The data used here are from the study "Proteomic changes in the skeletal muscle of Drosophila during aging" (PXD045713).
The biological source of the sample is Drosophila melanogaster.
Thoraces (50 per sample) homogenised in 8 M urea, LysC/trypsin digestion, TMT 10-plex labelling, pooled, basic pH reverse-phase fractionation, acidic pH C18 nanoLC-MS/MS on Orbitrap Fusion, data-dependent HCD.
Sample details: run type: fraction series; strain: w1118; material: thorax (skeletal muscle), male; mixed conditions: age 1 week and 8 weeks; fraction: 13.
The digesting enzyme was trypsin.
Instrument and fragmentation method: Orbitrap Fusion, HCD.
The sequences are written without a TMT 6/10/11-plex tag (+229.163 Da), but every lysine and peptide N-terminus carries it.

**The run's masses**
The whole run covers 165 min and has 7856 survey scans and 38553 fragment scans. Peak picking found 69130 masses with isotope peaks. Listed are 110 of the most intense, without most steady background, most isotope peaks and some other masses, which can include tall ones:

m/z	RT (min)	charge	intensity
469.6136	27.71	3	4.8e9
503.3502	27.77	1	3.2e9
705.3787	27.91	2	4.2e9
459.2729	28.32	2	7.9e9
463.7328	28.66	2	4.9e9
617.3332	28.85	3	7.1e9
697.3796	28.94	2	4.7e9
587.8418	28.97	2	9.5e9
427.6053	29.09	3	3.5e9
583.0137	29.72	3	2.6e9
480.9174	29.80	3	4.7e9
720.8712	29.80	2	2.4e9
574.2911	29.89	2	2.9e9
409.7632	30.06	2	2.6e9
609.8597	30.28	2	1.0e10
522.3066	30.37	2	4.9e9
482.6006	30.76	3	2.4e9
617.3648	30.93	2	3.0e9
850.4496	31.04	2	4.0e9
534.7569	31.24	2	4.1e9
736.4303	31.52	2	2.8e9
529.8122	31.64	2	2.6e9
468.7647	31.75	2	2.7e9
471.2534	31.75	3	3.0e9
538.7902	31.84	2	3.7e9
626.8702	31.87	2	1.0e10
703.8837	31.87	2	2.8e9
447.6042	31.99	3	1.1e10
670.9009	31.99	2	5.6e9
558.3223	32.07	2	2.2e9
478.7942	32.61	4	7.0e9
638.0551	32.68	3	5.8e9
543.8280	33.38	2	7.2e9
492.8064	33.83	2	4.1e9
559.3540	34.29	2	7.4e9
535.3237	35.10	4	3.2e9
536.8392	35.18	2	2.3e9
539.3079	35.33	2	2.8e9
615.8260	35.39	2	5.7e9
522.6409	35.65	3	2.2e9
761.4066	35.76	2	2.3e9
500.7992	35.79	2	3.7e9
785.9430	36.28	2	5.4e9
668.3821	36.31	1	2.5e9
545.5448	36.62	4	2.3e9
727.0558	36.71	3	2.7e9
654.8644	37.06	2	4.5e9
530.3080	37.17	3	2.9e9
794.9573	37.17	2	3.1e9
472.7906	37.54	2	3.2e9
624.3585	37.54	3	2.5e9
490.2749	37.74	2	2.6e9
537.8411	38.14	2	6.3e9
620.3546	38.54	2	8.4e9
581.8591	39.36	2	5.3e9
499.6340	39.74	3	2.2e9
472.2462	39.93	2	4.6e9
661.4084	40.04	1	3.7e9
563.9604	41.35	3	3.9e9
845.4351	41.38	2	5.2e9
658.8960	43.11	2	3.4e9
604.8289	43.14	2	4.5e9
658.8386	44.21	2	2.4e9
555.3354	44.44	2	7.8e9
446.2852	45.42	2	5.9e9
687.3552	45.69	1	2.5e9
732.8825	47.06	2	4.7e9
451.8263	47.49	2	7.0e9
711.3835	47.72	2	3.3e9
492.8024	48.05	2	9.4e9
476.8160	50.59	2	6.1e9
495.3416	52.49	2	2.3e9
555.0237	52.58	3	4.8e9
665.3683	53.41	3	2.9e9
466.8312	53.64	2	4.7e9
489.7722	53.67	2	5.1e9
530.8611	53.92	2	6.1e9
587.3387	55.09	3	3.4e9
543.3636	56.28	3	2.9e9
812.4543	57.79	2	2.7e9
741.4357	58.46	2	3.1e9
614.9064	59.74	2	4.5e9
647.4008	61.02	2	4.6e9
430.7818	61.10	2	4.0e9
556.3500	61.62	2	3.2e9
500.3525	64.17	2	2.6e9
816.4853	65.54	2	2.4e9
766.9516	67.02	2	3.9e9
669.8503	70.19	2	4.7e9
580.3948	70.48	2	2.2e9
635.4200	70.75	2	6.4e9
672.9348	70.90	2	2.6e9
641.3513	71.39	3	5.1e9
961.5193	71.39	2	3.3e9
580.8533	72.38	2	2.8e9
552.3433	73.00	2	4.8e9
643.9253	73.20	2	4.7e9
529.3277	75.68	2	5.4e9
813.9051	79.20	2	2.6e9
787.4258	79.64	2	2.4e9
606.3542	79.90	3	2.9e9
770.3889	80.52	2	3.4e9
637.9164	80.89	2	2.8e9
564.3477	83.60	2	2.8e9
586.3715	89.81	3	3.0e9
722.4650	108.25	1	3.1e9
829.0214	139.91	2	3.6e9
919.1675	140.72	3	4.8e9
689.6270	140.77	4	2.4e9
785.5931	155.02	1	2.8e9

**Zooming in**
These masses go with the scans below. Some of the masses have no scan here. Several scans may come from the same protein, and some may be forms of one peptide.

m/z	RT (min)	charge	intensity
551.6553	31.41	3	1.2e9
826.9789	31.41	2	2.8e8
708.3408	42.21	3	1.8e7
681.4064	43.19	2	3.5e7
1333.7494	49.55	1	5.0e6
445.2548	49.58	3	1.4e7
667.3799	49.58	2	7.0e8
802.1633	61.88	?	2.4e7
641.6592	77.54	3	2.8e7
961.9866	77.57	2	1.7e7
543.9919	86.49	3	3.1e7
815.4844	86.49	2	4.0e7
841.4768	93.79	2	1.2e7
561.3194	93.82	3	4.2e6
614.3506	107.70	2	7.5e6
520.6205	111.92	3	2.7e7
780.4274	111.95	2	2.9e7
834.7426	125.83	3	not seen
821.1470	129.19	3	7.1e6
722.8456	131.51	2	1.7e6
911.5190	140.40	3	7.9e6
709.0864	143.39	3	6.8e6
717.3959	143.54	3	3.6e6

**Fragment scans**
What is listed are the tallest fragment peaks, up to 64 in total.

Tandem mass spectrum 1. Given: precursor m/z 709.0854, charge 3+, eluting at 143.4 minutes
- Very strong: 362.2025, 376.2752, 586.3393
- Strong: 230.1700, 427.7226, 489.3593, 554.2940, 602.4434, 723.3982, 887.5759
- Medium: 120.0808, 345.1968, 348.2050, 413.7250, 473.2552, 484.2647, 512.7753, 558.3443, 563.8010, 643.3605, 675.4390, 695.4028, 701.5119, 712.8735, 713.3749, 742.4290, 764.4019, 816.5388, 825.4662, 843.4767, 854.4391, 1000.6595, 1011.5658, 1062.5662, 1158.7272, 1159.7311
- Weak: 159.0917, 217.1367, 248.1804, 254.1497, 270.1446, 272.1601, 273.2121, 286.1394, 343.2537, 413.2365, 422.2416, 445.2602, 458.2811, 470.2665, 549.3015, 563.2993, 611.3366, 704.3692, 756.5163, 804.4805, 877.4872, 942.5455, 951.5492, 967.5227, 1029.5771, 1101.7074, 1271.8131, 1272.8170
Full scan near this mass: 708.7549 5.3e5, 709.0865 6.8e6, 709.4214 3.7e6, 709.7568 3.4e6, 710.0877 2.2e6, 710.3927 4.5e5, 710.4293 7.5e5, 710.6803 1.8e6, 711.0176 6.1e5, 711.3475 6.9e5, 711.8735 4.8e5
Peak annotations: 376.2752 -> y(1) +K, 489.3593 -> y(2) +L, 602.4434 -> y(3) +L, 701.5119 -> y(4) +V, 816.5388 -> y(5) +D, 887.5759 -> y(6) +A, 1000.6595 -> y(7) +L, 1101.7074 -> y(8) +T, 1158.7272 -> y(9) +G, 1271.8131 -> y(10) +I, 345.1968 -> b(1) +D, 473.2552 -> b(3) +GA, 586.3393 -> b(4) +L, 723.3982 -> b(5) +H, 362.2025 -> b(5) 2+, 854.4391 -> b(6) +M, 427.7226 -> b(6) 2+, 967.5227 -> b(7) +I, 484.2647 -> b(7) 2+, 512.7753 -> b(8) 2+ +G, 563.2993 -> b(9) 2+ +T, 712.8735 -> b(12) 2+ +LAD, 554.2940 -> b(9)-H2O 2+, 445.2602 -> a(3), 558.3443 -> a(4), 695.4028 -> a(5), 254.1497 -> internal IGT-H2O, 272.1601 -> internal IGT, 286.1394 -> internal ADV, 230.1700 -> whole tag, 563.8010 -> b(9) 2+ isotope, 1159.7311 -> y(9) isotope, 1272.8170 -> y(10) isotope
Peptide call: DGALHMIGTLADVLLK
How sure: 0.99
Protein: GH01576p (msk, Q86NK4)

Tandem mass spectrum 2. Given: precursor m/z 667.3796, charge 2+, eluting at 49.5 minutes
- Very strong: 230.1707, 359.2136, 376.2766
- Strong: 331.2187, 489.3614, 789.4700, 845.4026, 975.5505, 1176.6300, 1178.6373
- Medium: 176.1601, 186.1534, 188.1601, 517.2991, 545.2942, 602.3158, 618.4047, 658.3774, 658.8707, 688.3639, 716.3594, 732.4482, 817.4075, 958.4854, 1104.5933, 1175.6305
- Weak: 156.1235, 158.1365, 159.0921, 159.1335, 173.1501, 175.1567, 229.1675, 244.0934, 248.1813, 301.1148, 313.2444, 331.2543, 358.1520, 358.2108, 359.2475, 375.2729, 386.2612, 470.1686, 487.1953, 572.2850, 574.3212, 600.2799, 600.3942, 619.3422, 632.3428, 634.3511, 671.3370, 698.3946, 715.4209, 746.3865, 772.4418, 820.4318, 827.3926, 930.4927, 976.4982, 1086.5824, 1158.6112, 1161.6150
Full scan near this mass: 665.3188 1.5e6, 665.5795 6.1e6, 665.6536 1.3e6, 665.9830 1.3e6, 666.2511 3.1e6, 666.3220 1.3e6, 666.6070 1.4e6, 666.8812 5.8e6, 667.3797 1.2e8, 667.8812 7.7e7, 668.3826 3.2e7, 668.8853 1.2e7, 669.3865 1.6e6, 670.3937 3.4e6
Peak annotations: 376.2766 -> y(1) +K, 489.3614 -> y(2) +I, 618.4047 -> y(3) +E, 732.4482 -> y(4) +N, 789.4700 -> y(5) +G, 975.5505 -> y(6) +W, 359.2136 -> b(1) +E, 545.2942 -> b(2) +W, 602.3158 -> b(3) +G, 716.3594 -> b(4) +N, 845.4026 -> b(5) +E, 958.4854 -> b(6) +I, 359.2475 -> y(1)-NH3, 600.3942 -> y(3)-H2O, 715.4209 -> y(4)-NH3, 358.2108 -> y(4)-NH3 2+, 772.4418 -> y(5)-NH3, 827.3926 -> b(5)-H2O, 331.2187 -> a(1), 517.2991 -> a(2), 574.3212 -> a(3), 688.3639 -> a(4), 817.4075 -> a(5), 930.4927 -> a(6), 658.3774 -> p-H2O 2+, 658.8707 -> p-NH3 2+, 244.0934 -> internal NE, 301.1148 -> internal GNE, 358.1520 -> internal WGN, 487.1953 -> internal WGNE, 159.0921 -> immonium W, 230.1707 -> whole tag
Peptide call: EWGNEIK
How sure: 0.99
Protein: V-type proton ATPase subunit (VhaM9.7-b, Q8SZ31)

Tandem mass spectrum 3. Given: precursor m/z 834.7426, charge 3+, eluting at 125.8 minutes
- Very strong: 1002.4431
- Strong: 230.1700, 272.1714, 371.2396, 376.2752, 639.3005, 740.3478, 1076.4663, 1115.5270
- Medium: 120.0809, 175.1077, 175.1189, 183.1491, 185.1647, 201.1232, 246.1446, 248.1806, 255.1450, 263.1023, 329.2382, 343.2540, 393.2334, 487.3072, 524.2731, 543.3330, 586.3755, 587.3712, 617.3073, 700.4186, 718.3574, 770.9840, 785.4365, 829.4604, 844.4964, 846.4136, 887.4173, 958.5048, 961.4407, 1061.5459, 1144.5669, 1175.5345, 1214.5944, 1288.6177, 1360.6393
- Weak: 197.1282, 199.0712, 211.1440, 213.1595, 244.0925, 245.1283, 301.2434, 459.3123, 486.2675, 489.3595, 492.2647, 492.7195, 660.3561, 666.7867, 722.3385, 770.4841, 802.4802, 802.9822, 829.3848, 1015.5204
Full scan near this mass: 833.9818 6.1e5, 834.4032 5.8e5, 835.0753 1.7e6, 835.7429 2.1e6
Peak annotations: 175.1189 -> y(1) +R, 272.1714 -> y(2) +P, 371.2396 -> y(3) +V, 486.2675 -> y(4) +D, 617.3073 -> y(5) +M, 718.3574 -> y(6) +T, 846.4136 -> y(7) +Q, 961.4407 -> y(8) +D, 1076.4663 -> y(9) +D, 1175.5345 -> y(10) +V, 1288.6177 -> y(11) +L, 393.2334 -> b(1) +Y, 524.2731 -> b(2) +M, 639.3005 -> b(3) +D, 740.3478 -> b(4) +T, 887.4173 -> b(5) +F, 1002.4431 -> b(6) +D, 1115.5270 -> b(7) +I, 1214.5944 -> b(8) +V, 255.1450 -> y(2)-NH3, 829.3848 -> y(7)-NH3, 722.3385 -> b(4)-H2O, 185.1647 -> internal IV-CO, 197.1282 -> internal VP, 213.1595 -> internal IV, 244.0925 -> internal DQ, 263.1023 -> internal FD, 120.0809 -> immonium F, 230.1700 -> whole tag
Peptide call: YMDTFDIVLVDDQTMDVPR
How sure: 0.99
Protein: 7-methylguanosine phosphate-specific 5'-nucleotidase (cN-IIIB, Q9W197)

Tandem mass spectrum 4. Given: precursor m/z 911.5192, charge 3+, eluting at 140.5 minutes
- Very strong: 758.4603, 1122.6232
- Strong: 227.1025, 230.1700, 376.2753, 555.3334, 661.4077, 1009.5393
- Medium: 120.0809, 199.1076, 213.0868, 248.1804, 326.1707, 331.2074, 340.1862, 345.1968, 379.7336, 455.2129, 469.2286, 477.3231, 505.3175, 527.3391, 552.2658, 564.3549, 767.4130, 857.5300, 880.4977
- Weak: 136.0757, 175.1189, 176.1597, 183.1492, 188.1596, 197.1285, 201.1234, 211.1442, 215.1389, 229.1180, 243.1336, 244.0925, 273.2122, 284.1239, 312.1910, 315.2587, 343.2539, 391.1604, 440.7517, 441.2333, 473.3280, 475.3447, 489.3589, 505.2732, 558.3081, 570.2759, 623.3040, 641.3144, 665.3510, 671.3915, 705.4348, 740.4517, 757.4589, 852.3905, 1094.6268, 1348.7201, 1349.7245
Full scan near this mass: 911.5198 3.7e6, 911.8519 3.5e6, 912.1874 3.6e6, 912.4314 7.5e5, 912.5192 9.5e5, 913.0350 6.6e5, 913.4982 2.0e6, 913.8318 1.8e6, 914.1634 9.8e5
Peak annotations: 376.2753 -> y(1) +K, 477.3231 -> y(2) +T, 564.3549 -> y(3) +S, 661.4077 -> y(4) +P, 331.2074 -> y(4) 2+, 758.4603 -> y(5) +P, 379.7336 -> y(5) 2+, 857.5300 -> y(6) +V, 345.1968 -> b(1) +D, 555.3334 -> b(3) +PI, 767.4130 -> b(5) +PD, 880.4977 -> b(6) +L, 1009.5393 -> b(7) +E, 1122.6232 -> b(8) +I, 1348.7201 -> b(10) +PE, 740.4517 -> y(5)-H2O, 527.3391 -> a(3), 1094.6268 -> a(8), 183.1492 -> internal PI-CO, 197.1285 -> internal VP, 199.1076 -> internal PE-CO, 201.1234 -> internal DL-CO, 211.1442 -> internal PI, 213.0868 -> internal PD, 215.1389 -> internal LE-CO, 227.1025 -> internal PE, 229.1180 -> internal DL, 243.1336 -> internal LE, 326.1707 -> internal IPD, 340.1862 -> internal EIP, 455.2129 -> internal PDLE, 469.2286 -> internal EIPE, 570.2759 -> internal PELET, 641.3144 -> internal PELETA, 665.3510 -> internal PIPDLE, 230.1700 -> whole tag, 1349.7245 -> b(10) isotope
Peptide call: DPIPDLEIPELETALVPPSTK
How sure: 0.99
Protein: IP17876p (CG8709, A2RVH5)

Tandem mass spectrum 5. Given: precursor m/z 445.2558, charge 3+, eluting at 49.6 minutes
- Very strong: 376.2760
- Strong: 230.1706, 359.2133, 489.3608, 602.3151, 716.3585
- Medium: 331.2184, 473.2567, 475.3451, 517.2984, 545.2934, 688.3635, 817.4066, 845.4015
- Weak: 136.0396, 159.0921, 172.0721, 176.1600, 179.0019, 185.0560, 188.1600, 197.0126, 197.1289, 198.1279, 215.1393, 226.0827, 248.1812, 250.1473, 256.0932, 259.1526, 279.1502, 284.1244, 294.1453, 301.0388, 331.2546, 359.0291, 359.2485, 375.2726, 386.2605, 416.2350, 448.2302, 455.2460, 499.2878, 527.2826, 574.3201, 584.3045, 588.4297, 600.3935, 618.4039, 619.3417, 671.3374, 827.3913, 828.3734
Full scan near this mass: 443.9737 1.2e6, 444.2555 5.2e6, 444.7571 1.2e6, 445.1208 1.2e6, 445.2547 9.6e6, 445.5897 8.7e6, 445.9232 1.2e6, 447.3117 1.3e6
Same neutral mass as scan 2, in a different charge state and at about the same time. Shared peaks include scan 2's b(1), b(2), b(3), b(4), b(5), y(1), y(2) and y(3).
Peak annotations: 376.2760 -> y(1) +K, 489.3608 -> y(2) +I, 618.4039 -> y(3) +E, 359.2133 -> b(1) +E, 545.2934 -> b(2) +W, 602.3151 -> b(3) +G, 716.3585 -> b(4) +N, 845.4015 -> b(5) +E, 359.2485 -> y(1)-NH3, 600.3935 -> y(3)-H2O, 527.2826 -> b(2)-H2O, 584.3045 -> b(3)-H2O, 827.3913 -> b(5)-H2O, 828.3734 -> b(5)-NH3, 331.2184 -> a(1), 517.2984 -> a(2), 574.3201 -> a(3), 688.3635 -> a(4), 817.4066 -> a(5), 172.0721 -> internal GN, 159.0921 -> immonium W, 230.1706 -> whole tag
Peptide call: EWGNEIK
How sure: 0.99
Protein: V-type proton ATPase subunit (VhaM9.7-b, Q8SZ31)

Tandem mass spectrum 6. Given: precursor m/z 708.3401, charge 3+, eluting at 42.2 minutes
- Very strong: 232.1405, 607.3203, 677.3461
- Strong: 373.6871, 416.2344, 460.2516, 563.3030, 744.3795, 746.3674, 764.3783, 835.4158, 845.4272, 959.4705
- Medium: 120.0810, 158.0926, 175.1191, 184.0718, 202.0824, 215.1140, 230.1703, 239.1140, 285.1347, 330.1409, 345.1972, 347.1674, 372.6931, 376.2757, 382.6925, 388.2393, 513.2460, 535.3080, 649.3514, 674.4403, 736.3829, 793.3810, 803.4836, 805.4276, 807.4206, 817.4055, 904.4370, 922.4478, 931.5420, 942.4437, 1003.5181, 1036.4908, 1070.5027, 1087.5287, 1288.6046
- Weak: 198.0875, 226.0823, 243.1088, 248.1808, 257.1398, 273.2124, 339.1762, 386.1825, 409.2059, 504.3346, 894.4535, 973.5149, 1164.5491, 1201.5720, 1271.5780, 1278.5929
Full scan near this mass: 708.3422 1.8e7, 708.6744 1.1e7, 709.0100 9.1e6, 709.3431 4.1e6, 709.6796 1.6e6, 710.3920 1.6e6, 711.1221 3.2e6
Peak annotations: 175.1191 -> y(1) +R, 232.1405 -> y(2) +G, 347.1674 -> y(3) +D, 460.2516 -> y(4) +L, 607.3203 -> y(5) +F, 744.3795 -> y(6) +H, 372.6931 -> y(6) 2+, 845.4272 -> y(7) +T, 959.4705 -> y(8) +N, 1087.5287 -> y(9) +Q, 1201.5720 -> y(10) +N, 1288.6046 -> y(11) +S, 345.1972 -> b(1) +D, 416.2344 -> b(2) +A, 563.3030 -> b(3) +F, 677.3461 -> b(4) +N, 764.3783 -> b(5) +S, 835.4158 -> b(6) +A, 922.4478 -> b(7) +S, 1036.4908 -> b(8) +N, 1164.5491 -> b(9) +Q, 1278.5929 -> b(10) +N, 158.0926 -> y(1)-NH3, 215.1140 -> y(2)-NH3, 330.1409 -> y(3)-NH3, 942.4437 -> y(8)-NH3, 1070.5027 -> y(9)-NH3, 1271.5780 -> y(11)-NH3, 746.3674 -> b(5)-H2O, 817.4055 -> b(6)-H2O, 904.4370 -> b(7)-H2O, 388.2393 -> a(2), 535.3080 -> a(3), 649.3514 -> a(4), 736.3829 -> a(5), 807.4206 -> a(6), 894.4535 -> a(7), 184.0718 -> internal NS-H2O, 202.0824 -> internal NS, 239.1140 -> internal TH, 243.1088 -> internal NQ, 257.1398 -> internal HF-CO, 285.1347 -> internal HF, 386.1825 -> internal THF, 513.2460 -> internal HFLD, 120.0810 -> immonium F, 230.1703 -> whole tag
Peptide call: DAFNSASNQNTHFLDGR
How sure: 0.99
Protein: IP20449p (CG8021-RA, B3DNE9)

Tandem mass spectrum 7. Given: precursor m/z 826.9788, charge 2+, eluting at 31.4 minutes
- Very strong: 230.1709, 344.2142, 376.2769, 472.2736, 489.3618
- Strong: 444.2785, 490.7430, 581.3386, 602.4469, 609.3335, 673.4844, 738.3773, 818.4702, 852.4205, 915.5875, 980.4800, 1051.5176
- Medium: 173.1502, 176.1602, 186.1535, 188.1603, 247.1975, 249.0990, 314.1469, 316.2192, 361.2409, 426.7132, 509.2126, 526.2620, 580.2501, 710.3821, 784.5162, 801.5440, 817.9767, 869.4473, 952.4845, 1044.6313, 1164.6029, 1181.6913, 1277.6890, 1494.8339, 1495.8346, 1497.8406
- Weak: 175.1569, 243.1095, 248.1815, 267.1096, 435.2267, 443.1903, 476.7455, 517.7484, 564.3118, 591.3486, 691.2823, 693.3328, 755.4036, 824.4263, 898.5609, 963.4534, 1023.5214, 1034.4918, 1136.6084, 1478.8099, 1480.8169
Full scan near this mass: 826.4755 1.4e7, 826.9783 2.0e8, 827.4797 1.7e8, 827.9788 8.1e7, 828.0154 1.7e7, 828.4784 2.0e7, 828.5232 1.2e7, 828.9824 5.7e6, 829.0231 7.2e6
Peak annotations: 376.2769 -> y(1) +K, 489.3618 -> y(2) +L, 602.4469 -> y(3) +I, 673.4844 -> y(4) +A, 801.5440 -> y(5) +Q, 915.5875 -> y(6) +N, 1044.6313 -> y(7) +E, 1181.6913 -> y(8) +H, 591.3486 -> y(8) 2+, 344.2142 -> b(1) +N, 472.2736 -> b(2) +Q, 609.3335 -> b(3) +H, 738.3773 -> b(4) +E, 852.4205 -> b(5) +N, 426.7132 -> b(5) 2+, 980.4800 -> b(6) +Q, 490.7430 -> b(6) 2+, 1051.5176 -> b(7) +A, 526.2620 -> b(7) 2+, 1164.6029 -> b(8) +I, 1277.6890 -> b(9) +L, 784.5162 -> y(5)-NH3, 898.5609 -> y(6)-NH3, 963.4534 -> b(6)-NH3, 1034.4918 -> b(7)-NH3, 517.7484 -> b(7)-NH3 2+, 316.2192 -> a(1), 444.2785 -> a(2), 581.3386 -> a(3), 710.3821 -> a(4), 824.4263 -> a(5), 952.4845 -> a(6), 1023.5214 -> a(7), 1136.6084 -> a(8), 817.9767 -> p-H2O 2+, 818.4702 -> p-NH3 2+, 243.1095 -> internal NQ, 249.0990 -> internal HE-H2O, 267.1096 -> internal HE, 314.1469 -> internal NQA, 443.1903 -> internal ENQA, 509.2126 -> internal QHEN, 230.1709 -> whole tag
Peptide call: NQHENQAILK
How sure: 0.99
Protein: Large ribosomal subunit protein eL33 (RpL35A, Q9VNB9)

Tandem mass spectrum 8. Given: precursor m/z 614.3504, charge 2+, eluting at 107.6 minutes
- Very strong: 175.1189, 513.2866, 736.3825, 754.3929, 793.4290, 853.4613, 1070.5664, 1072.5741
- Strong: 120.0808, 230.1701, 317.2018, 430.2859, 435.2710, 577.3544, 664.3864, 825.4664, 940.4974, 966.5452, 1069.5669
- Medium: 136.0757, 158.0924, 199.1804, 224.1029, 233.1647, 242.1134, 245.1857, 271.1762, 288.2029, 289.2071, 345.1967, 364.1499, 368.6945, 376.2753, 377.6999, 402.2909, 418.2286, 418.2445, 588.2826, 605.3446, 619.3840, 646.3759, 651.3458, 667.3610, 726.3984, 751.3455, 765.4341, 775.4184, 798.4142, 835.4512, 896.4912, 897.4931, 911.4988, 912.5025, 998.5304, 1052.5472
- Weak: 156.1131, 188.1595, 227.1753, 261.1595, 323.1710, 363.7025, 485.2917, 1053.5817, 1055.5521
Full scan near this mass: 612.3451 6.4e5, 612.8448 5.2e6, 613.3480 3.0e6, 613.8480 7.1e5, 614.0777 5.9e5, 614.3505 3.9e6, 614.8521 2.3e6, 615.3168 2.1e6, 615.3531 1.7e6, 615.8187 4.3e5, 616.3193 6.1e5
Peak annotations: 175.1189 -> y(1) +R, 288.2029 -> y(2) +L, 435.2710 -> y(3) +F, 651.3458 -> y(5) +SE, 798.4142 -> y(6) +F, 911.4988 -> y(7) +I, 317.2018 -> b(1) +S, 430.2859 -> b(2) +I, 577.3544 -> b(3) +F, 664.3864 -> b(4) +S, 793.4290 -> b(5) +E, 940.4974 -> b(6) +F, 1053.5817 -> b(7) +L, 158.0924 -> y(1)-NH3, 271.1762 -> y(2)-NH3, 418.2445 -> y(3)-NH3, 646.3759 -> b(4)-H2O, 775.4184 -> b(5)-H2O, 289.2071 -> a(1), 402.2909 -> a(2), 765.4341 -> a(5), 912.5025 -> a(6), 605.3446 -> p-H2O 2+, 364.1499 -> internal FSE, 120.0808 -> immonium F, 230.1701 -> whole tag
Peptide call: SIFSEFLR
How sure: 0.99
Protein: Conserved oligomeric Golgi complex subunit 8 (Cog8, Q9VKH0)

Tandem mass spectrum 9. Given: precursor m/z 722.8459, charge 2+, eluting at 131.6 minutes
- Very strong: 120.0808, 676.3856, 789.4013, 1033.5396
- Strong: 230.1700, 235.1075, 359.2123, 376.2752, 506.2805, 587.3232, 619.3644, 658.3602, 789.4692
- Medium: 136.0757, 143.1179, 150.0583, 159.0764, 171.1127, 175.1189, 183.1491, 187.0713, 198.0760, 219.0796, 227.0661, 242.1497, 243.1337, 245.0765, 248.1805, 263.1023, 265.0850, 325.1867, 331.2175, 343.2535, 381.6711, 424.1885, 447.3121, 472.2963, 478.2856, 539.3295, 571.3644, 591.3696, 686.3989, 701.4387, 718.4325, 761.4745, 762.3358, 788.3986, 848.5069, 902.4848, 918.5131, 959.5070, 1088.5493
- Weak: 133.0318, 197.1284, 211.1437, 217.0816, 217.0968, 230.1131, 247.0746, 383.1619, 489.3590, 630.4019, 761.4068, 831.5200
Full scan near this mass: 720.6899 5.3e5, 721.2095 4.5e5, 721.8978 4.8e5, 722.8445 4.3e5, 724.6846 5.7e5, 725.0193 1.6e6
Peak annotations: 150.0583 -> y(1) +M, 265.0850 -> y(2) +D, 359.2123 -> b(1) +E, 506.2805 -> b(2) +F, 619.3644 -> b(3) +L, 676.3856 -> b(4) +G, 789.4692 -> b(5) +L, 918.5131 -> b(6) +E, 1033.5396 -> b(7) +D, 247.0746 -> y(2)-H2O, 331.2175 -> a(1), 478.2856 -> a(2), 591.3696 -> a(3), 761.4745 -> a(5), 143.1179 -> internal LG-CO, 171.1127 -> internal LG, 217.0816 -> internal ED-CO, 227.0661 -> internal ED-H2O, 235.1075 -> internal DF-CO, 243.1337 -> internal LE, 245.0765 -> internal ED, 263.1023 -> internal DF, 120.0808 -> immonium F, 230.1700 -> whole tag
Peptide call: EFLGLEDFDM
How sure: 0.99
Protein: RNA polymerase II subunit A C-terminal domain phosphatase (Fcp1, Q8MQY2)

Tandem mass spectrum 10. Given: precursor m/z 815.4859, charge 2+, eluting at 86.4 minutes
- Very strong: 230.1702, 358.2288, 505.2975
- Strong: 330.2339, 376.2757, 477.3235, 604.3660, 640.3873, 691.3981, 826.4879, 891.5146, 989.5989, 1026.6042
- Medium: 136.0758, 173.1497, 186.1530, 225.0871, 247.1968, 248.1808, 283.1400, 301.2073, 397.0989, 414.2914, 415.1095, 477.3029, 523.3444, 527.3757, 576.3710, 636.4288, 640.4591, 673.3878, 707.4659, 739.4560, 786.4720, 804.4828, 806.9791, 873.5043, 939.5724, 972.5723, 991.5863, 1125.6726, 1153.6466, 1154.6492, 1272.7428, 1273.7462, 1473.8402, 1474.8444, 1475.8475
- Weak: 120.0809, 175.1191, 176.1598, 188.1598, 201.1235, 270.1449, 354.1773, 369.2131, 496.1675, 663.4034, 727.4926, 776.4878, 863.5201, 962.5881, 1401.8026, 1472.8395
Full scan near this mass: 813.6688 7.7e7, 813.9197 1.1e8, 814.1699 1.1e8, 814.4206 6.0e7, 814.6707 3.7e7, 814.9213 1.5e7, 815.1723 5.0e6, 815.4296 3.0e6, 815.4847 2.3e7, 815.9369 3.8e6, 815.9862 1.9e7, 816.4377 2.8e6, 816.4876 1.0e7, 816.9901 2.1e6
Peak annotations: 376.2757 -> y(1) +K, 477.3235 -> y(2) +T, 640.3873 -> y(3) +Y, 739.4560 -> y(4) +V, 826.4879 -> y(5) +S, 939.5724 -> y(6) +L, 1026.6042 -> y(7) +S, 1125.6726 -> y(8) +V, 1272.7428 -> y(9) +F, 358.2288 -> b(1) +Q, 505.2975 -> b(2) +F, 604.3660 -> b(3) +V, 691.3981 -> b(4) +S, 804.4828 -> b(5) +L, 891.5146 -> b(6) +S, 1153.6466 -> b(8) +VY, 673.3878 -> b(4)-H2O, 786.4720 -> b(5)-H2O, 873.5043 -> b(6)-H2O, 972.5723 -> b(7)-H2O, 330.2339 -> a(1), 477.3029 -> a(2), 576.3710 -> a(3), 663.4034 -> a(4), 776.4878 -> a(5), 863.5201 -> a(6), 806.9791 -> p-NH3 2+, 201.1235 -> internal SL, 120.0809 -> immonium F, 136.0758 -> immonium Y, 230.1702 -> whole tag, 1154.6492 -> b(8) isotope, 1273.7462 -> y(9) isotope
Peptide call: QFVSLSVYTK
How sure: 0.99
Protein: tyrosinase (Q27598)

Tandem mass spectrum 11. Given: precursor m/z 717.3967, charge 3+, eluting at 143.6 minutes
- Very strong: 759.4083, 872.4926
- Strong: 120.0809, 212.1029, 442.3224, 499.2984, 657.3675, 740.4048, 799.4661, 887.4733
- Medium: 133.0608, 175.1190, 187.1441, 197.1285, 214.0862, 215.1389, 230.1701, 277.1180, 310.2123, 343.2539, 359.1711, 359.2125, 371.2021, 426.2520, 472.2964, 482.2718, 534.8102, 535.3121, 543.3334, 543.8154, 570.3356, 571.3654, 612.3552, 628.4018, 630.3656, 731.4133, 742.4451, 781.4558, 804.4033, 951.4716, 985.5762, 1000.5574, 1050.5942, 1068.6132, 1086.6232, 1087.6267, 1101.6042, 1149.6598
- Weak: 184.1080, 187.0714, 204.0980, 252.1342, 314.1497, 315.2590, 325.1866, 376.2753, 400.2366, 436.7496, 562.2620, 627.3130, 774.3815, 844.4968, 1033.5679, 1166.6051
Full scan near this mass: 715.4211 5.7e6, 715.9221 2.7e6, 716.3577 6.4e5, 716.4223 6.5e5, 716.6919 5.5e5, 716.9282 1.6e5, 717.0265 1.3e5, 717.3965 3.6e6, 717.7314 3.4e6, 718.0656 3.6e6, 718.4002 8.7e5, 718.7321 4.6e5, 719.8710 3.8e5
Peak annotations: 175.1190 -> y(1) +R, 499.2984 -> y(4) +PNL, 570.3356 -> y(5) +A, 657.3675 -> y(6) +S, 804.4033 -> y(7) +M(+15.99), 951.4716 -> y(8) +F, 359.2125 -> b(1) +E, 472.2964 -> b(2) +I, 543.3334 -> b(3) +A, 630.3656 -> b(4) +S, 759.4083 -> b(5) +E, 872.4926 -> b(6) +L, 985.5762 -> b(7) +I, 1086.6232 -> b(8) +T, 482.2718 -> y(4)-NH3, 740.4048 -> y(7)-CH4SO, 1000.5574 -> y(9)-CH4SO, 1101.6042 -> y(10)-CH4SO, 887.4733 -> y(16)-H2O 2+, 612.3552 -> b(4)-H2O, 1068.6132 -> b(8)-H2O, 731.4133 -> a(5), 844.4968 -> a(6), 184.1080 -> internal PN-CO, 187.1441 -> internal IT-CO, 197.1285 -> internal IT-H2O, 212.1029 -> internal PN, 215.1389 -> internal IT, 325.1866 -> internal PNL, 120.0809 -> immonium F, 230.1701 -> whole tag, 1087.6267 -> b(8) isotope
Peptide call: EIASELITLFM(+15.99)SAPNLR
How sure: 0.99
Protein: tyrosinase (Q27598)

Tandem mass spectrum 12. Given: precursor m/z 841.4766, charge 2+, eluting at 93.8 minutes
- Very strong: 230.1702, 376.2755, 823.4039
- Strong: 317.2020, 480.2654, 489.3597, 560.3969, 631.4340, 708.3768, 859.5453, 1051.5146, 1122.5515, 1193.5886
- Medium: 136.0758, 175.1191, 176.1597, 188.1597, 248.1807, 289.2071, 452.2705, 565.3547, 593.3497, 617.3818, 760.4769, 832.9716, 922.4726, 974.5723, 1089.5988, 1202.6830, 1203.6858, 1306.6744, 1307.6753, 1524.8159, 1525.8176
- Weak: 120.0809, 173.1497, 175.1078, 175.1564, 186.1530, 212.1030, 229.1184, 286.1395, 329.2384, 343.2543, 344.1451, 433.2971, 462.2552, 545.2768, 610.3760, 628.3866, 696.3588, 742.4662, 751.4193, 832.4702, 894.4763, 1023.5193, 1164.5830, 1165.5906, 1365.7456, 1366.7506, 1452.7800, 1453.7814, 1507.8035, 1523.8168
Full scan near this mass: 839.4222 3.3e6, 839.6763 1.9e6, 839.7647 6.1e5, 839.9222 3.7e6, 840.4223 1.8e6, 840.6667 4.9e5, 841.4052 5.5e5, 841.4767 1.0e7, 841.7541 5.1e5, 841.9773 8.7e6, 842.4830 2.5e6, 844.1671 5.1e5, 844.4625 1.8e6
Peak annotations: 376.2755 -> y(1) +K, 489.3597 -> y(2) +I, 560.3969 -> y(3) +A, 631.4340 -> y(4) +A, 760.4769 -> y(5) +E, 859.5453 -> y(6) +V, 974.5723 -> y(7) +D, 1089.5988 -> y(8) +D, 1202.6830 -> y(9) +L, 1365.7456 -> y(10) +Y, 317.2020 -> b(1) +S, 480.2654 -> b(2) +Y, 593.3497 -> b(3) +L, 708.3768 -> b(4) +D, 823.4039 -> b(5) +D, 922.4726 -> b(6) +V, 1051.5146 -> b(7) +E, 1122.5515 -> b(8) +A, 1193.5886 -> b(9) +A, 1306.6744 -> b(10) +I, 742.4662 -> y(5)-H2O, 462.2552 -> b(2)-H2O, 289.2071 -> a(1), 452.2705 -> a(2), 565.3547 -> a(3), 894.4763 -> a(6), 1023.5193 -> a(7), 1165.5906 -> a(9), 832.4702 -> p-H2O 2+, 229.1184 -> internal LD, 344.1451 -> internal LDD, 136.0758 -> immonium Y, 230.1702 -> whole tag, 1203.6858 -> y(9) isotope, 1307.6753 -> b(10) isotope, 1366.7506 -> y(10) isotope
Peptide call: SYLDDVEAAIK
How sure: 0.99
Protein: pyridoxal 5'-phosphate synthase (sgll, Q9VHZ5)

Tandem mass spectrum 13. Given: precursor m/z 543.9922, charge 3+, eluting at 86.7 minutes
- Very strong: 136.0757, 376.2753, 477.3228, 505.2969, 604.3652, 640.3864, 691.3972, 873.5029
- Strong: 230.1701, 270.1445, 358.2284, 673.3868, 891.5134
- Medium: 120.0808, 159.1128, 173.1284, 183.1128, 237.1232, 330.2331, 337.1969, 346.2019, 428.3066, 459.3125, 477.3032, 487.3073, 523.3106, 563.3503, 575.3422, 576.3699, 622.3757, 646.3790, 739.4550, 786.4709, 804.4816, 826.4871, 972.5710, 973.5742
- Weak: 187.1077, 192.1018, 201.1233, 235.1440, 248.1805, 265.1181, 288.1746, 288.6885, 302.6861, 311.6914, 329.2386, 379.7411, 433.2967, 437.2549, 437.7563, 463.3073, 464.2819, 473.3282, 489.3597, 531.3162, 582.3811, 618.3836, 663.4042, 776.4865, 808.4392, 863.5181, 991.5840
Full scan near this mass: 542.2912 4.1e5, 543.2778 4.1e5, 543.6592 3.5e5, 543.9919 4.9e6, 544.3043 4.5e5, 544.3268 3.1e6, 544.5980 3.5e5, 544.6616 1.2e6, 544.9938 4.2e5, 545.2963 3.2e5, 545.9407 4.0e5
The same neutral mass as scan 10, in a different charge state and at about the same time. Shared peaks include scan 10's b(4), b(5), b(6), y(1), y(2), y(3), y(4) and y(5).
Peak annotations: 376.2753 -> y(1) +K, 477.3228 -> y(2) +T, 640.3864 -> y(3) +Y, 739.4550 -> y(4) +V, 826.4871 -> y(5) +S, 358.2284 -> b(1) +Q, 505.2969 -> b(2) +F, 604.3652 -> b(3) +V, 691.3972 -> b(4) +S, 804.4816 -> b(5) +L, 891.5134 -> b(6) +S, 459.3125 -> y(2)-H2O, 622.3757 -> y(3)-H2O, 311.6914 -> y(3)-H2O 2+, 673.3868 -> b(4)-H2O, 786.4709 -> b(5)-H2O, 873.5029 -> b(6)-H2O, 972.5710 -> b(7)-H2O, 330.2331 -> a(1), 477.3032 -> a(2), 576.3699 -> a(3), 663.4042 -> a(4), 776.4865 -> a(5), 863.5181 -> a(6), 159.1128 -> internal VS-CO, 173.1284 -> internal SL-CO, 183.1128 -> internal SL-H2O, 187.1077 -> internal VS, 201.1233 -> internal SL, 237.1232 -> internal YT-CO, 265.1181 -> internal YT, 120.0808 -> immonium F, 136.0757 -> immonium Y, 230.1701 -> whole tag
Peptide call: QFVSLSVYTK
How sure: 0.99
Protein: tyrosinase (Q27598)

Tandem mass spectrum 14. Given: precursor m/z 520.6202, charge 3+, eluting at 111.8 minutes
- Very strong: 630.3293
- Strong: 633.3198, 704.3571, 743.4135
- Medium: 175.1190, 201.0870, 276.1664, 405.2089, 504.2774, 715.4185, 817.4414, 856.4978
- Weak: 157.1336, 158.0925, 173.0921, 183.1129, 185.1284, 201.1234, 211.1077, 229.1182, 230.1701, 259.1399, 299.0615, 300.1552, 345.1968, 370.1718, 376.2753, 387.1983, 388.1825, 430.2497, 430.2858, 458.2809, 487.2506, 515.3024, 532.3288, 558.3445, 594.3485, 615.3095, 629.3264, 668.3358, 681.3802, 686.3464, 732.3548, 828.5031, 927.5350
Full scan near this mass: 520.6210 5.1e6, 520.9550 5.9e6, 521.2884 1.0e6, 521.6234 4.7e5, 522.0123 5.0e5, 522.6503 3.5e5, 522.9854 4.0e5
Peak annotations: 175.1190 -> y(1) +R, 276.1664 -> y(2) +T, 405.2089 -> y(3) +E, 504.2774 -> y(4) +V, 633.3198 -> y(5) +E, 704.3571 -> y(6) +A, 817.4414 -> y(7) +L, 345.1968 -> b(1) +D, 458.2809 -> b(2) +L, 515.3024 -> b(3) +G, 630.3293 -> b(4) +D, 743.4135 -> b(5) +L, 856.4978 -> b(6) +L, 927.5350 -> b(7) +A, 158.0925 -> y(1)-NH3, 259.1399 -> y(2)-NH3, 387.1983 -> y(3)-H2O, 388.1825 -> y(3)-NH3, 487.2506 -> y(4)-NH3, 615.3095 -> y(5)-H2O, 686.3464 -> y(6)-H2O, 430.2858 -> a(2), 715.4185 -> a(5), 828.5031 -> a(6), 157.1336 -> internal LA-CO, 173.0921 -> internal AE-CO, 185.1284 -> internal LA, 201.0870 -> internal AE, 201.1234 -> internal DL-CO, 229.1182 -> internal DL, 300.1552 -> internal AEV, 230.1701 -> whole tag
Peptide call: DLGDLLAEVETR
How sure: 0.99
Protein: Ciz1 zinc finger protein, isoform A (Ciz1, Q9VT61)

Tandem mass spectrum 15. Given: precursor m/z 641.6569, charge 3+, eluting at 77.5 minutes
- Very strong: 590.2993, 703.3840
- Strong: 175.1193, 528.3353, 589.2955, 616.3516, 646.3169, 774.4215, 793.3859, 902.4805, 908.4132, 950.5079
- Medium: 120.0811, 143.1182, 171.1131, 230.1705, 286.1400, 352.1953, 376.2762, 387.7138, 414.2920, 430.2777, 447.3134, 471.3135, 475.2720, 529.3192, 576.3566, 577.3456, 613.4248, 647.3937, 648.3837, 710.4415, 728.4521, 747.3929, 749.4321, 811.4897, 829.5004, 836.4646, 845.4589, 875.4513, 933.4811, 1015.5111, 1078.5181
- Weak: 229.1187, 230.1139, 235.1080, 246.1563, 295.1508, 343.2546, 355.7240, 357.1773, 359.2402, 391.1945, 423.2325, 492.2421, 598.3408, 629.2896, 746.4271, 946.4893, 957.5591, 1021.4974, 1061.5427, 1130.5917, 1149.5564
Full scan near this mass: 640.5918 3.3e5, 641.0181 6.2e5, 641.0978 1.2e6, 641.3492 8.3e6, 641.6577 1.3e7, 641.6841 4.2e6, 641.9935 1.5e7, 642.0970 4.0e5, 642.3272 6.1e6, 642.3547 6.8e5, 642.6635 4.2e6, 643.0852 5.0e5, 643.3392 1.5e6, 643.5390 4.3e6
Peak annotations: 175.1193 -> y(1) +R, 391.1945 -> y(3) +TD, 492.2421 -> y(4) +T, 589.2955 -> y(5) +P, 295.1508 -> y(5) 2+, 646.3169 -> y(6) +G, 793.3859 -> y(7) +F, 908.4132 -> y(8) +D, 1021.4974 -> y(9) +L, 1078.5181 -> y(10) +G, 1149.5564 -> y(11) +A, 475.2720 -> b(3) +SSA, 590.2993 -> b(4) +D, 703.3840 -> b(5) +L, 774.4215 -> b(6) +A, 845.4589 -> b(7) +A, 902.4805 -> b(8) +G, 1130.5917 -> b(10) +LD, 629.2896 -> y(6)-NH3, 746.4271 -> a(6), 143.1182 -> internal GL-CO, 171.1131 -> internal GL, 229.1187 -> internal DL, 286.1400 -> internal GLD, 357.1773 -> internal AGLD, 120.0811 -> immonium F, 230.1705 -> whole tag
Peptide call: SSADLAAGLDFGPTTDR
How sure: 0.90
Protein: tyrosinase (Q27598)
Probable second peptide in the scan: ALDSMQASLEAEAK (3+, m/z 641.35): 376.2762 -> y(1), 414.2920 -> b(2), 447.3134 -> y(2), 529.3192 -> b(3), 576.3566 -> y(3), 616.3516 -> b(4), 647.3937 -> y(4), 747.3929 -> b(5), 875.4513 -> b(6), 946.4893 -> b(7)

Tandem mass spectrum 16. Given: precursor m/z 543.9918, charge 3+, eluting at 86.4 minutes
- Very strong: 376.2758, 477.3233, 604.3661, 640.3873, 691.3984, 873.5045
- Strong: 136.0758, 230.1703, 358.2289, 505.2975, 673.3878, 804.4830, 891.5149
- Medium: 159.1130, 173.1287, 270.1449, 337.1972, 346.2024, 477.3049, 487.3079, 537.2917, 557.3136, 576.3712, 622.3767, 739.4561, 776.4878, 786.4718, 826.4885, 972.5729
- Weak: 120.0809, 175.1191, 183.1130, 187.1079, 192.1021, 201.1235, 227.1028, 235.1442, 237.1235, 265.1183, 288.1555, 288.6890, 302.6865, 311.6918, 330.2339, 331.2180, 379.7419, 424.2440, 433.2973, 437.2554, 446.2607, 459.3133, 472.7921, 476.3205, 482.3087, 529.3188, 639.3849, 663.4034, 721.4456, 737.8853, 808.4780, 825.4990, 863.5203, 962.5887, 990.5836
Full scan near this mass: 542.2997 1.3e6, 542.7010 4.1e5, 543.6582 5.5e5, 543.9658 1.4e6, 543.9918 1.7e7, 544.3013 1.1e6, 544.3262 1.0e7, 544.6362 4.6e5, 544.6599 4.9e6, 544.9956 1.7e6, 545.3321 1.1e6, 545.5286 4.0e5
Same precursor as scan 13 and at about the same time. Shared peaks include that scan's b(4), b(5), b(6), y(1), y(2), y(3), y(4) and y(5).
Peak annotations: 376.2758 -> y(1) +K, 477.3233 -> y(2) +T, 640.3873 -> y(3) +Y, 739.4561 -> y(4) +V, 826.4885 -> y(5) +S, 358.2289 -> b(1) +Q, 505.2975 -> b(2) +F, 604.3661 -> b(3) +V, 691.3984 -> b(4) +S, 804.4830 -> b(5) +L, 891.5149 -> b(6) +S, 990.5836 -> b(7) +V, 459.3133 -> y(2)-H2O, 622.3767 -> y(3)-H2O, 311.6918 -> y(3)-H2O 2+, 721.4456 -> y(4)-H2O, 808.4780 -> y(5)-H2O, 673.3878 -> b(4)-H2O, 786.4718 -> b(5)-H2O, 873.5045 -> b(6)-H2O, 972.5729 -> b(7)-H2O, 330.2339 -> a(1), 477.3049 -> a(2), 576.3712 -> a(3), 663.4034 -> a(4), 776.4878 -> a(5), 863.5203 -> a(6), 962.5887 -> a(7), 159.1130 -> internal VS-CO, 173.1287 -> internal SL-CO, 183.1130 -> internal SL-H2O, 187.1079 -> internal VS, 201.1235 -> internal SL, 237.1235 -> internal YT-CO, 265.1183 -> internal YT, 270.1449 -> internal SLS-H2O, 288.1555 -> internal SLS, 120.0809 -> immonium F, 136.0758 -> immonium Y, 230.1703 -> whole tag
Peptide call: QFVSLSVYTK
How sure: 0.99
Protein: tyrosinase (Q27598)

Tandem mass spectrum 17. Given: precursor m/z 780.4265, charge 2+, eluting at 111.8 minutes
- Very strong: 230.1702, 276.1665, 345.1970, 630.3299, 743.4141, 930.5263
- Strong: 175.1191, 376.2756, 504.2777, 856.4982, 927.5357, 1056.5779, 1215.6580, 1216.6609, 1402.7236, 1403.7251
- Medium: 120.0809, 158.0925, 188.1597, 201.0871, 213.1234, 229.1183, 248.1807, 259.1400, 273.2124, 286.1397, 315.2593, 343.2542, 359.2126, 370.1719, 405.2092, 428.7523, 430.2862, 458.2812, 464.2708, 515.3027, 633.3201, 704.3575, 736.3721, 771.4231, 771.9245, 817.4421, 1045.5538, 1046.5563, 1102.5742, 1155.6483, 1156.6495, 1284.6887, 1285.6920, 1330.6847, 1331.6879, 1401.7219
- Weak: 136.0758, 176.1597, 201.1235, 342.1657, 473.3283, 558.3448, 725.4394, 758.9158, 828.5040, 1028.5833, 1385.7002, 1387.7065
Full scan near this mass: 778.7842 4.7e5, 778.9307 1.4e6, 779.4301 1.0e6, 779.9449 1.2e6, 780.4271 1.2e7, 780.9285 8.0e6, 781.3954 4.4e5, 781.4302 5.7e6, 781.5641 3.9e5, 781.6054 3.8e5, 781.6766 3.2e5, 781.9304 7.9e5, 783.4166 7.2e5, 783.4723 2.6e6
The same neutral mass as scan 14, at another charge and at about the same time. Recurring here: scan 14's b(7), y(1), y(2), y(3), y(4), y(5), y(6) and y(7).
Peak annotations: 175.1191 -> y(1) +R, 276.1665 -> y(2) +T, 405.2092 -> y(3) +E, 504.2777 -> y(4) +V, 633.3201 -> y(5) +E, 704.3575 -> y(6) +A, 817.4421 -> y(7) +L, 930.5263 -> y(8) +L, 1045.5538 -> y(9) +D, 1102.5742 -> y(10) +G, 1215.6580 -> y(11) +L, 345.1970 -> b(1) +D, 458.2812 -> b(2) +L, 515.3027 -> b(3) +G, 630.3299 -> b(4) +D, 743.4141 -> b(5) +L, 856.4982 -> b(6) +L, 927.5357 -> b(7) +A, 1056.5779 -> b(8) +E, 1155.6483 -> b(9) +V, 1284.6887 -> b(10) +E, 158.0925 -> y(1)-NH3, 259.1400 -> y(2)-NH3, 430.2862 -> a(2), 828.5040 -> a(6), 1028.5833 -> a(8), 771.4231 -> p-H2O 2+, 201.0871 -> internal AE, 201.1235 -> internal DL-CO, 229.1183 -> internal DL, 286.1397 -> internal LGD, 230.1702 -> whole tag, 771.9245 -> p-H2O 2+ isotope, 1046.5563 -> y(9) isotope, 1156.6495 -> b(9) isotope, 1216.6609 -> y(11) isotope, 1285.6920 -> b(10) isotope
Peptide call: DLGDLLAEVETR
How sure: 0.99
Protein: Ciz1 zinc finger protein, isoform A (Ciz1, Q9VT61)

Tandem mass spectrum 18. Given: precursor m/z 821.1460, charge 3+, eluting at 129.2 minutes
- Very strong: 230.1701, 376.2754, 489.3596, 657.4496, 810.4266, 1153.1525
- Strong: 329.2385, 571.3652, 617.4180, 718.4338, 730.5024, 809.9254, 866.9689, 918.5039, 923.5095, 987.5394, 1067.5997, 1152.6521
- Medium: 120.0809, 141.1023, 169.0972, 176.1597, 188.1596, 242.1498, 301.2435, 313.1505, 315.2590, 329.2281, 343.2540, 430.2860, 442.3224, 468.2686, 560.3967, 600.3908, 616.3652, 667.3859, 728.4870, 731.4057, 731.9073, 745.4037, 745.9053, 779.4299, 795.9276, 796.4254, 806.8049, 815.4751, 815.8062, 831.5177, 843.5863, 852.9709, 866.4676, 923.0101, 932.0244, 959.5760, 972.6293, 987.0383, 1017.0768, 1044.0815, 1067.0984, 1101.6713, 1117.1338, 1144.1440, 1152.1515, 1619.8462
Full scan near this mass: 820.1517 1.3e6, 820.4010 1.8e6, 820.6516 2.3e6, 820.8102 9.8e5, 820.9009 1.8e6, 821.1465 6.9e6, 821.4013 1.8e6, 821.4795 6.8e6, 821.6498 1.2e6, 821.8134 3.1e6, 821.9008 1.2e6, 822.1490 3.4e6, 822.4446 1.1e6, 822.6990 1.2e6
Peak annotations: 376.2754 -> y(1) +K, 489.3596 -> y(2) +L, 617.4180 -> y(3) +Q, 730.5024 -> y(4) +L, 843.5863 -> y(5) +L, 972.6293 -> y(6) +E, 1101.6713 -> y(7) +E, 1067.0984 -> y(15) 2+, 329.2385 -> b(1) +V, 430.2860 -> b(2) +T, 616.3652 -> b(3) +W, 779.4299 -> b(4) +Y, 468.2686 -> b(5) 2+ +R, 745.4037 -> b(10) 2+, 809.9254 -> b(11) 2+ +E, 866.4676 -> b(12) 2+ +L, 923.0101 -> b(13) 2+ +L, 987.0383 -> b(14) 2+ +Q, 600.3908 -> y(3)-NH3, 918.5039 -> b(5)-NH3, 301.2435 -> a(1), 815.4751 -> p-NH3 3+, 313.1505 -> internal PTN, 230.1701 -> whole tag, 745.9053 -> b(10) 2+ isotope, 810.4266 -> b(11) 2+ isotope, 815.8062 -> p-NH3 3+ isotope, 866.9689 -> b(12) 2+ isotope, 923.5095 -> b(13) 2+ isotope, 987.5394 -> b(14) 2+ isotope
Peptide call: VTWYRPTNLEELLQLK
How sure: 0.99
Protein: Xanthine dehydrogenase (ry, P10351)

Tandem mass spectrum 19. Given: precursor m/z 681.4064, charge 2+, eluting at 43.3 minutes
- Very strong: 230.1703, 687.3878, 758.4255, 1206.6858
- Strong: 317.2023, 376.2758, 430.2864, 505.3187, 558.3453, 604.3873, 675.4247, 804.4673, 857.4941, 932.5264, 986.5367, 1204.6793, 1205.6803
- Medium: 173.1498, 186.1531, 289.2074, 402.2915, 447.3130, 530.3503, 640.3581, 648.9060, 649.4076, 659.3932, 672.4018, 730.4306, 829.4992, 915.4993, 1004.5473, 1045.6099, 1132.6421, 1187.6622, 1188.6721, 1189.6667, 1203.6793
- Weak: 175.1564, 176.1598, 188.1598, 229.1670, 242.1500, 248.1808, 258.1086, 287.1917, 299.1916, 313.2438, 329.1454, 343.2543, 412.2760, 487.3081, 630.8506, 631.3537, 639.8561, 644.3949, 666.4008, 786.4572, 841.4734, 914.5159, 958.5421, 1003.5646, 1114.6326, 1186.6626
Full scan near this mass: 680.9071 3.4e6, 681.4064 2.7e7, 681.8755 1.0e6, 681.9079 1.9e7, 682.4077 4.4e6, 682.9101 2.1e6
Peak annotations: 376.2758 -> y(1) +K, 505.3187 -> y(2) +E, 604.3873 -> y(3) +V, 675.4247 -> y(4) +A, 804.4673 -> y(5) +E, 932.5264 -> y(6) +Q, 1045.6099 -> y(7) +L, 317.2023 -> b(1) +S, 430.2864 -> b(2) +L, 558.3453 -> b(3) +Q, 687.3878 -> b(4) +E, 758.4255 -> b(5) +A, 857.4941 -> b(6) +V, 986.5367 -> b(7) +E, 487.3081 -> y(2)-H2O, 786.4572 -> y(5)-H2O, 914.5159 -> y(6)-H2O, 915.4993 -> y(6)-NH3, 412.2760 -> b(2)-H2O, 289.2074 -> a(1), 402.2915 -> a(2), 530.3503 -> a(3), 659.3932 -> a(4), 730.4306 -> a(5), 829.4992 -> a(6), 958.5421 -> a(7), 672.4018 -> p-H2O 2+, 242.1500 -> internal LQ, 258.1086 -> internal QE, 329.1454 -> internal QEA, 230.1703 -> whole tag
Peptide call: SLQEAVEK
How sure: 0.99
Protein: LD24471p (LD24471, O77477)

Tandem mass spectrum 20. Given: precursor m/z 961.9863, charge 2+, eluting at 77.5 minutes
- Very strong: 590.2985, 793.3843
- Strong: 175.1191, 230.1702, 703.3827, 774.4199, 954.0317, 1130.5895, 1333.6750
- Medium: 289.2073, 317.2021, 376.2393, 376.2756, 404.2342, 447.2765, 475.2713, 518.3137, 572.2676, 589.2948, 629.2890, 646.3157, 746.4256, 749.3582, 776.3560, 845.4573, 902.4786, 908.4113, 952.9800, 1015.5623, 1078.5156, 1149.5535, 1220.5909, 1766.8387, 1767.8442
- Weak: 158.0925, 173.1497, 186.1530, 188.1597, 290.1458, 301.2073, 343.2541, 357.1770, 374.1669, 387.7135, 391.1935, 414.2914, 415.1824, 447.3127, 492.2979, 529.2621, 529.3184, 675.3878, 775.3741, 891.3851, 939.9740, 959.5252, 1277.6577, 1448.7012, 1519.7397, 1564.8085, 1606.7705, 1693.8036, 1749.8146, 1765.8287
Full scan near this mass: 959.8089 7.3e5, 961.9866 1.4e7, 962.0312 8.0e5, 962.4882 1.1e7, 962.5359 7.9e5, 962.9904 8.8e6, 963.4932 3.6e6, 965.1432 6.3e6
Same neutral mass as scan 15, at another charge and at about the same time. The peaks in common include scan 15's y(1), y(3), y(5), y(6), y(7), y(8), y(10) and y(11).
Peak annotations: 175.1191 -> y(1) +R, 290.1458 -> y(2) +D, 391.1935 -> y(3) +T, 589.2948 -> y(5) +PT, 646.3157 -> y(6) +G, 793.3843 -> y(7) +F, 908.4113 -> y(8) +D, 1078.5156 -> y(10) +GL, 1149.5535 -> y(11) +A, 1220.5909 -> y(12) +A, 1333.6750 -> y(13) +L, 1448.7012 -> y(14) +D, 1519.7397 -> y(15) +A, 1606.7705 -> y(16) +S, 317.2021 -> b(1) +S, 404.2342 -> b(2) +S, 475.2713 -> b(3) +A, 590.2985 -> b(4) +D, 703.3827 -> b(5) +L, 774.4199 -> b(6) +A, 845.4573 -> b(7) +A, 902.4786 -> b(8) +G, 1015.5623 -> b(9) +L, 1130.5895 -> b(10) +D, 1277.6577 -> b(11) +F, 158.0925 -> y(1)-NH3, 374.1669 -> y(3)-NH3, 572.2676 -> y(5)-NH3, 629.2890 -> y(6)-NH3, 775.3741 -> y(7)-H2O, 776.3560 -> y(7)-NH3, 891.3851 -> y(8)-NH3, 289.2073 -> a(1), 376.2393 -> a(2), 447.2765 -> a(3), 675.3878 -> a(5), 746.4256 -> a(6), 952.9800 -> p-H2O 2+, 357.1770 -> internal AGLD, 415.1824 -> internal PTTD, 230.1702 -> whole tag
Peptide call: SSADLAAGLDFGPTTDR
How sure: 0.99
Protein: tyrosinase (Q27598)

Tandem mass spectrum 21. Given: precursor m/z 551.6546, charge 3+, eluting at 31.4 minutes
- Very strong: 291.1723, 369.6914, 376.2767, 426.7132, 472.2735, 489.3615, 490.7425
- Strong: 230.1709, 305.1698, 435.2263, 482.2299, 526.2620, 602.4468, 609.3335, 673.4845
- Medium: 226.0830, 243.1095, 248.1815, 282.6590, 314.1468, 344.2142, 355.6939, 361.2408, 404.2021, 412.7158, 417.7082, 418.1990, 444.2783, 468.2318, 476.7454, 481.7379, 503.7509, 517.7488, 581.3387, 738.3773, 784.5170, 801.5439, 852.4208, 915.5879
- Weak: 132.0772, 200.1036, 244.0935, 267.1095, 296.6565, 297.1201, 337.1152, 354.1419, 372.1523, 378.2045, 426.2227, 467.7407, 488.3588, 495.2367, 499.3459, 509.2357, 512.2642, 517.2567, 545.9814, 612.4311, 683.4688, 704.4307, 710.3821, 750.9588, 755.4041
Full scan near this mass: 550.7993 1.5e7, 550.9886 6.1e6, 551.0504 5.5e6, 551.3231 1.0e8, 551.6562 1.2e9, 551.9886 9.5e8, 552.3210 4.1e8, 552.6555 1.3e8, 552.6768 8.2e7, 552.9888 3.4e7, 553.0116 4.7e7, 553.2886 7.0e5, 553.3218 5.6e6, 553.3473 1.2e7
The same neutral mass as scan 7, at another charge and at about the same time. The peaks in common include scan 7's b(6) 2+, b(7) 2+, y(1), y(2), y(3), y(4), y(5) and y(6).
Peak annotations: 376.2767 -> y(1) +K, 489.3615 -> y(2) +L, 602.4468 -> y(3) +I, 673.4845 -> y(4) +A, 801.5439 -> y(5) +Q, 915.5879 -> y(6) +N, 344.2142 -> b(1) +N, 472.2735 -> b(2) +Q, 609.3335 -> b(3) +H, 305.1698 -> b(3) 2+, 738.3773 -> b(4) +E, 369.6914 -> b(4) 2+, 852.4208 -> b(5) +N, 426.7132 -> b(5) 2+, 490.7425 -> b(6) 2+ +Q, 526.2620 -> b(7) 2+ +A, 784.5170 -> y(5)-NH3, 296.6565 -> b(3)-NH3 2+, 417.7082 -> b(5)-H2O 2+, 418.1990 -> b(5)-NH3 2+, 481.7379 -> b(6)-H2O 2+, 482.2299 -> b(6)-NH3 2+, 517.2567 -> b(7)-H2O 2+, 517.7488 -> b(7)-NH3 2+, 444.2783 -> a(2), 581.3387 -> a(3), 710.3821 -> a(4), 545.9814 -> p-NH3 3+, 200.1036 -> internal QA, 226.0830 -> internal EN-H2O, 243.1095 -> internal NQ, 244.0935 -> internal EN, 267.1095 -> internal HE, 314.1468 -> internal NQA, 354.1419 -> internal ENQ-H2O, 372.1523 -> internal ENQ, 230.1709 -> whole tag
Peptide call: NQHENQAILK
How sure: 0.99
Protein: Large ribosomal subunit protein eL33 (RpL35A, Q9VNB9)

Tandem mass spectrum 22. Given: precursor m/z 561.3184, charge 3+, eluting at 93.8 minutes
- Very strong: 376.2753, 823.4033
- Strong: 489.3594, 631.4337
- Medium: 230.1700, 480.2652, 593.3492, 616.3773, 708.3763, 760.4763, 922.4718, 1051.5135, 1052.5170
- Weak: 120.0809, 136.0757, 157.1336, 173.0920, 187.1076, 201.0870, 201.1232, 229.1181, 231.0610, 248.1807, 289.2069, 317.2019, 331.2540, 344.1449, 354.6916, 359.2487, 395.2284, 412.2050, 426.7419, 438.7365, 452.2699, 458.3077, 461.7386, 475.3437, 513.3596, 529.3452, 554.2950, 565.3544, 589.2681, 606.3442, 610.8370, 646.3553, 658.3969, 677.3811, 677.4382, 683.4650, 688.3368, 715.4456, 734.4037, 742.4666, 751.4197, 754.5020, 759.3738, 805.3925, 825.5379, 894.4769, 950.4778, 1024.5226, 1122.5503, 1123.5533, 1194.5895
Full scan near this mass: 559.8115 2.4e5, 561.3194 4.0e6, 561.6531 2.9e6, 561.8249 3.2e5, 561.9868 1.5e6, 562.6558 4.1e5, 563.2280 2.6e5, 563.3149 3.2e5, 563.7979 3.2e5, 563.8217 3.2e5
The same neutral mass as scan 12, in a different charge state and at about the same time. Shared peaks include that scan's b(5), b(6), b(7), b(8), y(1), y(2), y(4) and y(5).
Peak annotations: 376.2753 -> y(1) +K, 489.3594 -> y(2) +I, 631.4337 -> y(4) +AA, 760.4763 -> y(5) +E, 317.2019 -> b(1) +S, 480.2652 -> b(2) +Y, 593.3492 -> b(3) +L, 708.3763 -> b(4) +D, 823.4033 -> b(5) +D, 922.4718 -> b(6) +V, 1051.5135 -> b(7) +E, 1122.5503 -> b(8) +A, 359.2487 -> y(1)-NH3, 742.4666 -> y(5)-H2O, 805.3925 -> b(5)-H2O, 289.2069 -> a(1), 452.2699 -> a(2), 565.3544 -> a(3), 894.4769 -> a(6), 173.0920 -> internal EA-CO, 201.0870 -> internal EA, 201.1232 -> internal LD-CO, 229.1181 -> internal LD, 231.0610 -> internal DD, 344.1449 -> internal LDD, 136.0757 -> immonium Y, 230.1700 -> whole tag, 1052.5170 -> b(7) isotope, 1123.5533 -> b(8) isotope
Peptide call: SYLDDVEAAIK
How sure: 0.99
Protein: pyridoxal 5'-phosphate synthase (sgll, Q9VHZ5)

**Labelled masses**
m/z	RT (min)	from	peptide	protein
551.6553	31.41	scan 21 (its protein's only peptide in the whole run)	NQHENQAILK	RpL35A (rests on one peptide)
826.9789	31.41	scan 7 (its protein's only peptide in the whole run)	NQHENQAILK	RpL35A (rests on one peptide)
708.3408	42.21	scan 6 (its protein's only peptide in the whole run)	DAFNSASNQNTHFLDGR	IP20449p (B3DNE9) (rests on one peptide)
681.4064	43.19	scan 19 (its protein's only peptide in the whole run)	SLQEAVEK	LD24471p (O77477) (rests on one peptide)
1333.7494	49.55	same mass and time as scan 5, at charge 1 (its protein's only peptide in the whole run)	EWGNEIK	VhaM9.7-b (rests on one peptide)
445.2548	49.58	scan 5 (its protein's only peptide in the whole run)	EWGNEIK	VhaM9.7-b (rests on one peptide)
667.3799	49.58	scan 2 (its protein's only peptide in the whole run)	EWGNEIK	VhaM9.7-b (rests on one peptide)
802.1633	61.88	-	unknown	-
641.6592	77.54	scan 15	SSADLAAGLDFGPTTDR	tyrosinase (Q27598)
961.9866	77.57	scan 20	SSADLAAGLDFGPTTDR	tyrosinase (Q27598)
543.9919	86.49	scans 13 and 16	QFVSLSVYTK	tyrosinase (Q27598)
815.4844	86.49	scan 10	QFVSLSVYTK	tyrosinase (Q27598)
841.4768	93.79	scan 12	SYLDDVEAAIK	sgll
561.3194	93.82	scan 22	SYLDDVEAAIK	sgll
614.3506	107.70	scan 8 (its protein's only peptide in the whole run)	SIFSEFLR	Cog8 (rests on one peptide)
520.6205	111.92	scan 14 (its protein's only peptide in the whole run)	DLGDLLAEVETR	Ciz1 (rests on one peptide)
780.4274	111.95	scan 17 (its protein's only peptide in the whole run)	DLGDLLAEVETR	Ciz1 (rests on one peptide)
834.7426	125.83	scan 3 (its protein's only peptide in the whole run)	YMDTFDIVLVDDQTMDVPR	cN-IIIB (rests on one peptide)
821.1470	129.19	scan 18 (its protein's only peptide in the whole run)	VTWYRPTNLEELLQLK	ry (rests on one peptide)
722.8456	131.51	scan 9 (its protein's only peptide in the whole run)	EFLGLEDFDM	Fcp1 (rests on one peptide)
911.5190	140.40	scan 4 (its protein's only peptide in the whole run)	DPIPDLEIPELETALVPPSTK	IP17876p (A2RVH5) (rests on one peptide)
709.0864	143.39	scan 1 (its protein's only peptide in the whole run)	DGALHMIGTLADVLLK	msk (rests on one peptide)
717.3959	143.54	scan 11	EIASELITLFM(+15.99)SAPNLR	tyrosinase (Q27598)

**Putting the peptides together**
- Scans 10, 11, 13, 15, 16 and 20: 3 peptides of tyrosinase (Q27598). These scans cover residues 93-119 and 460-476 of its 690 residues.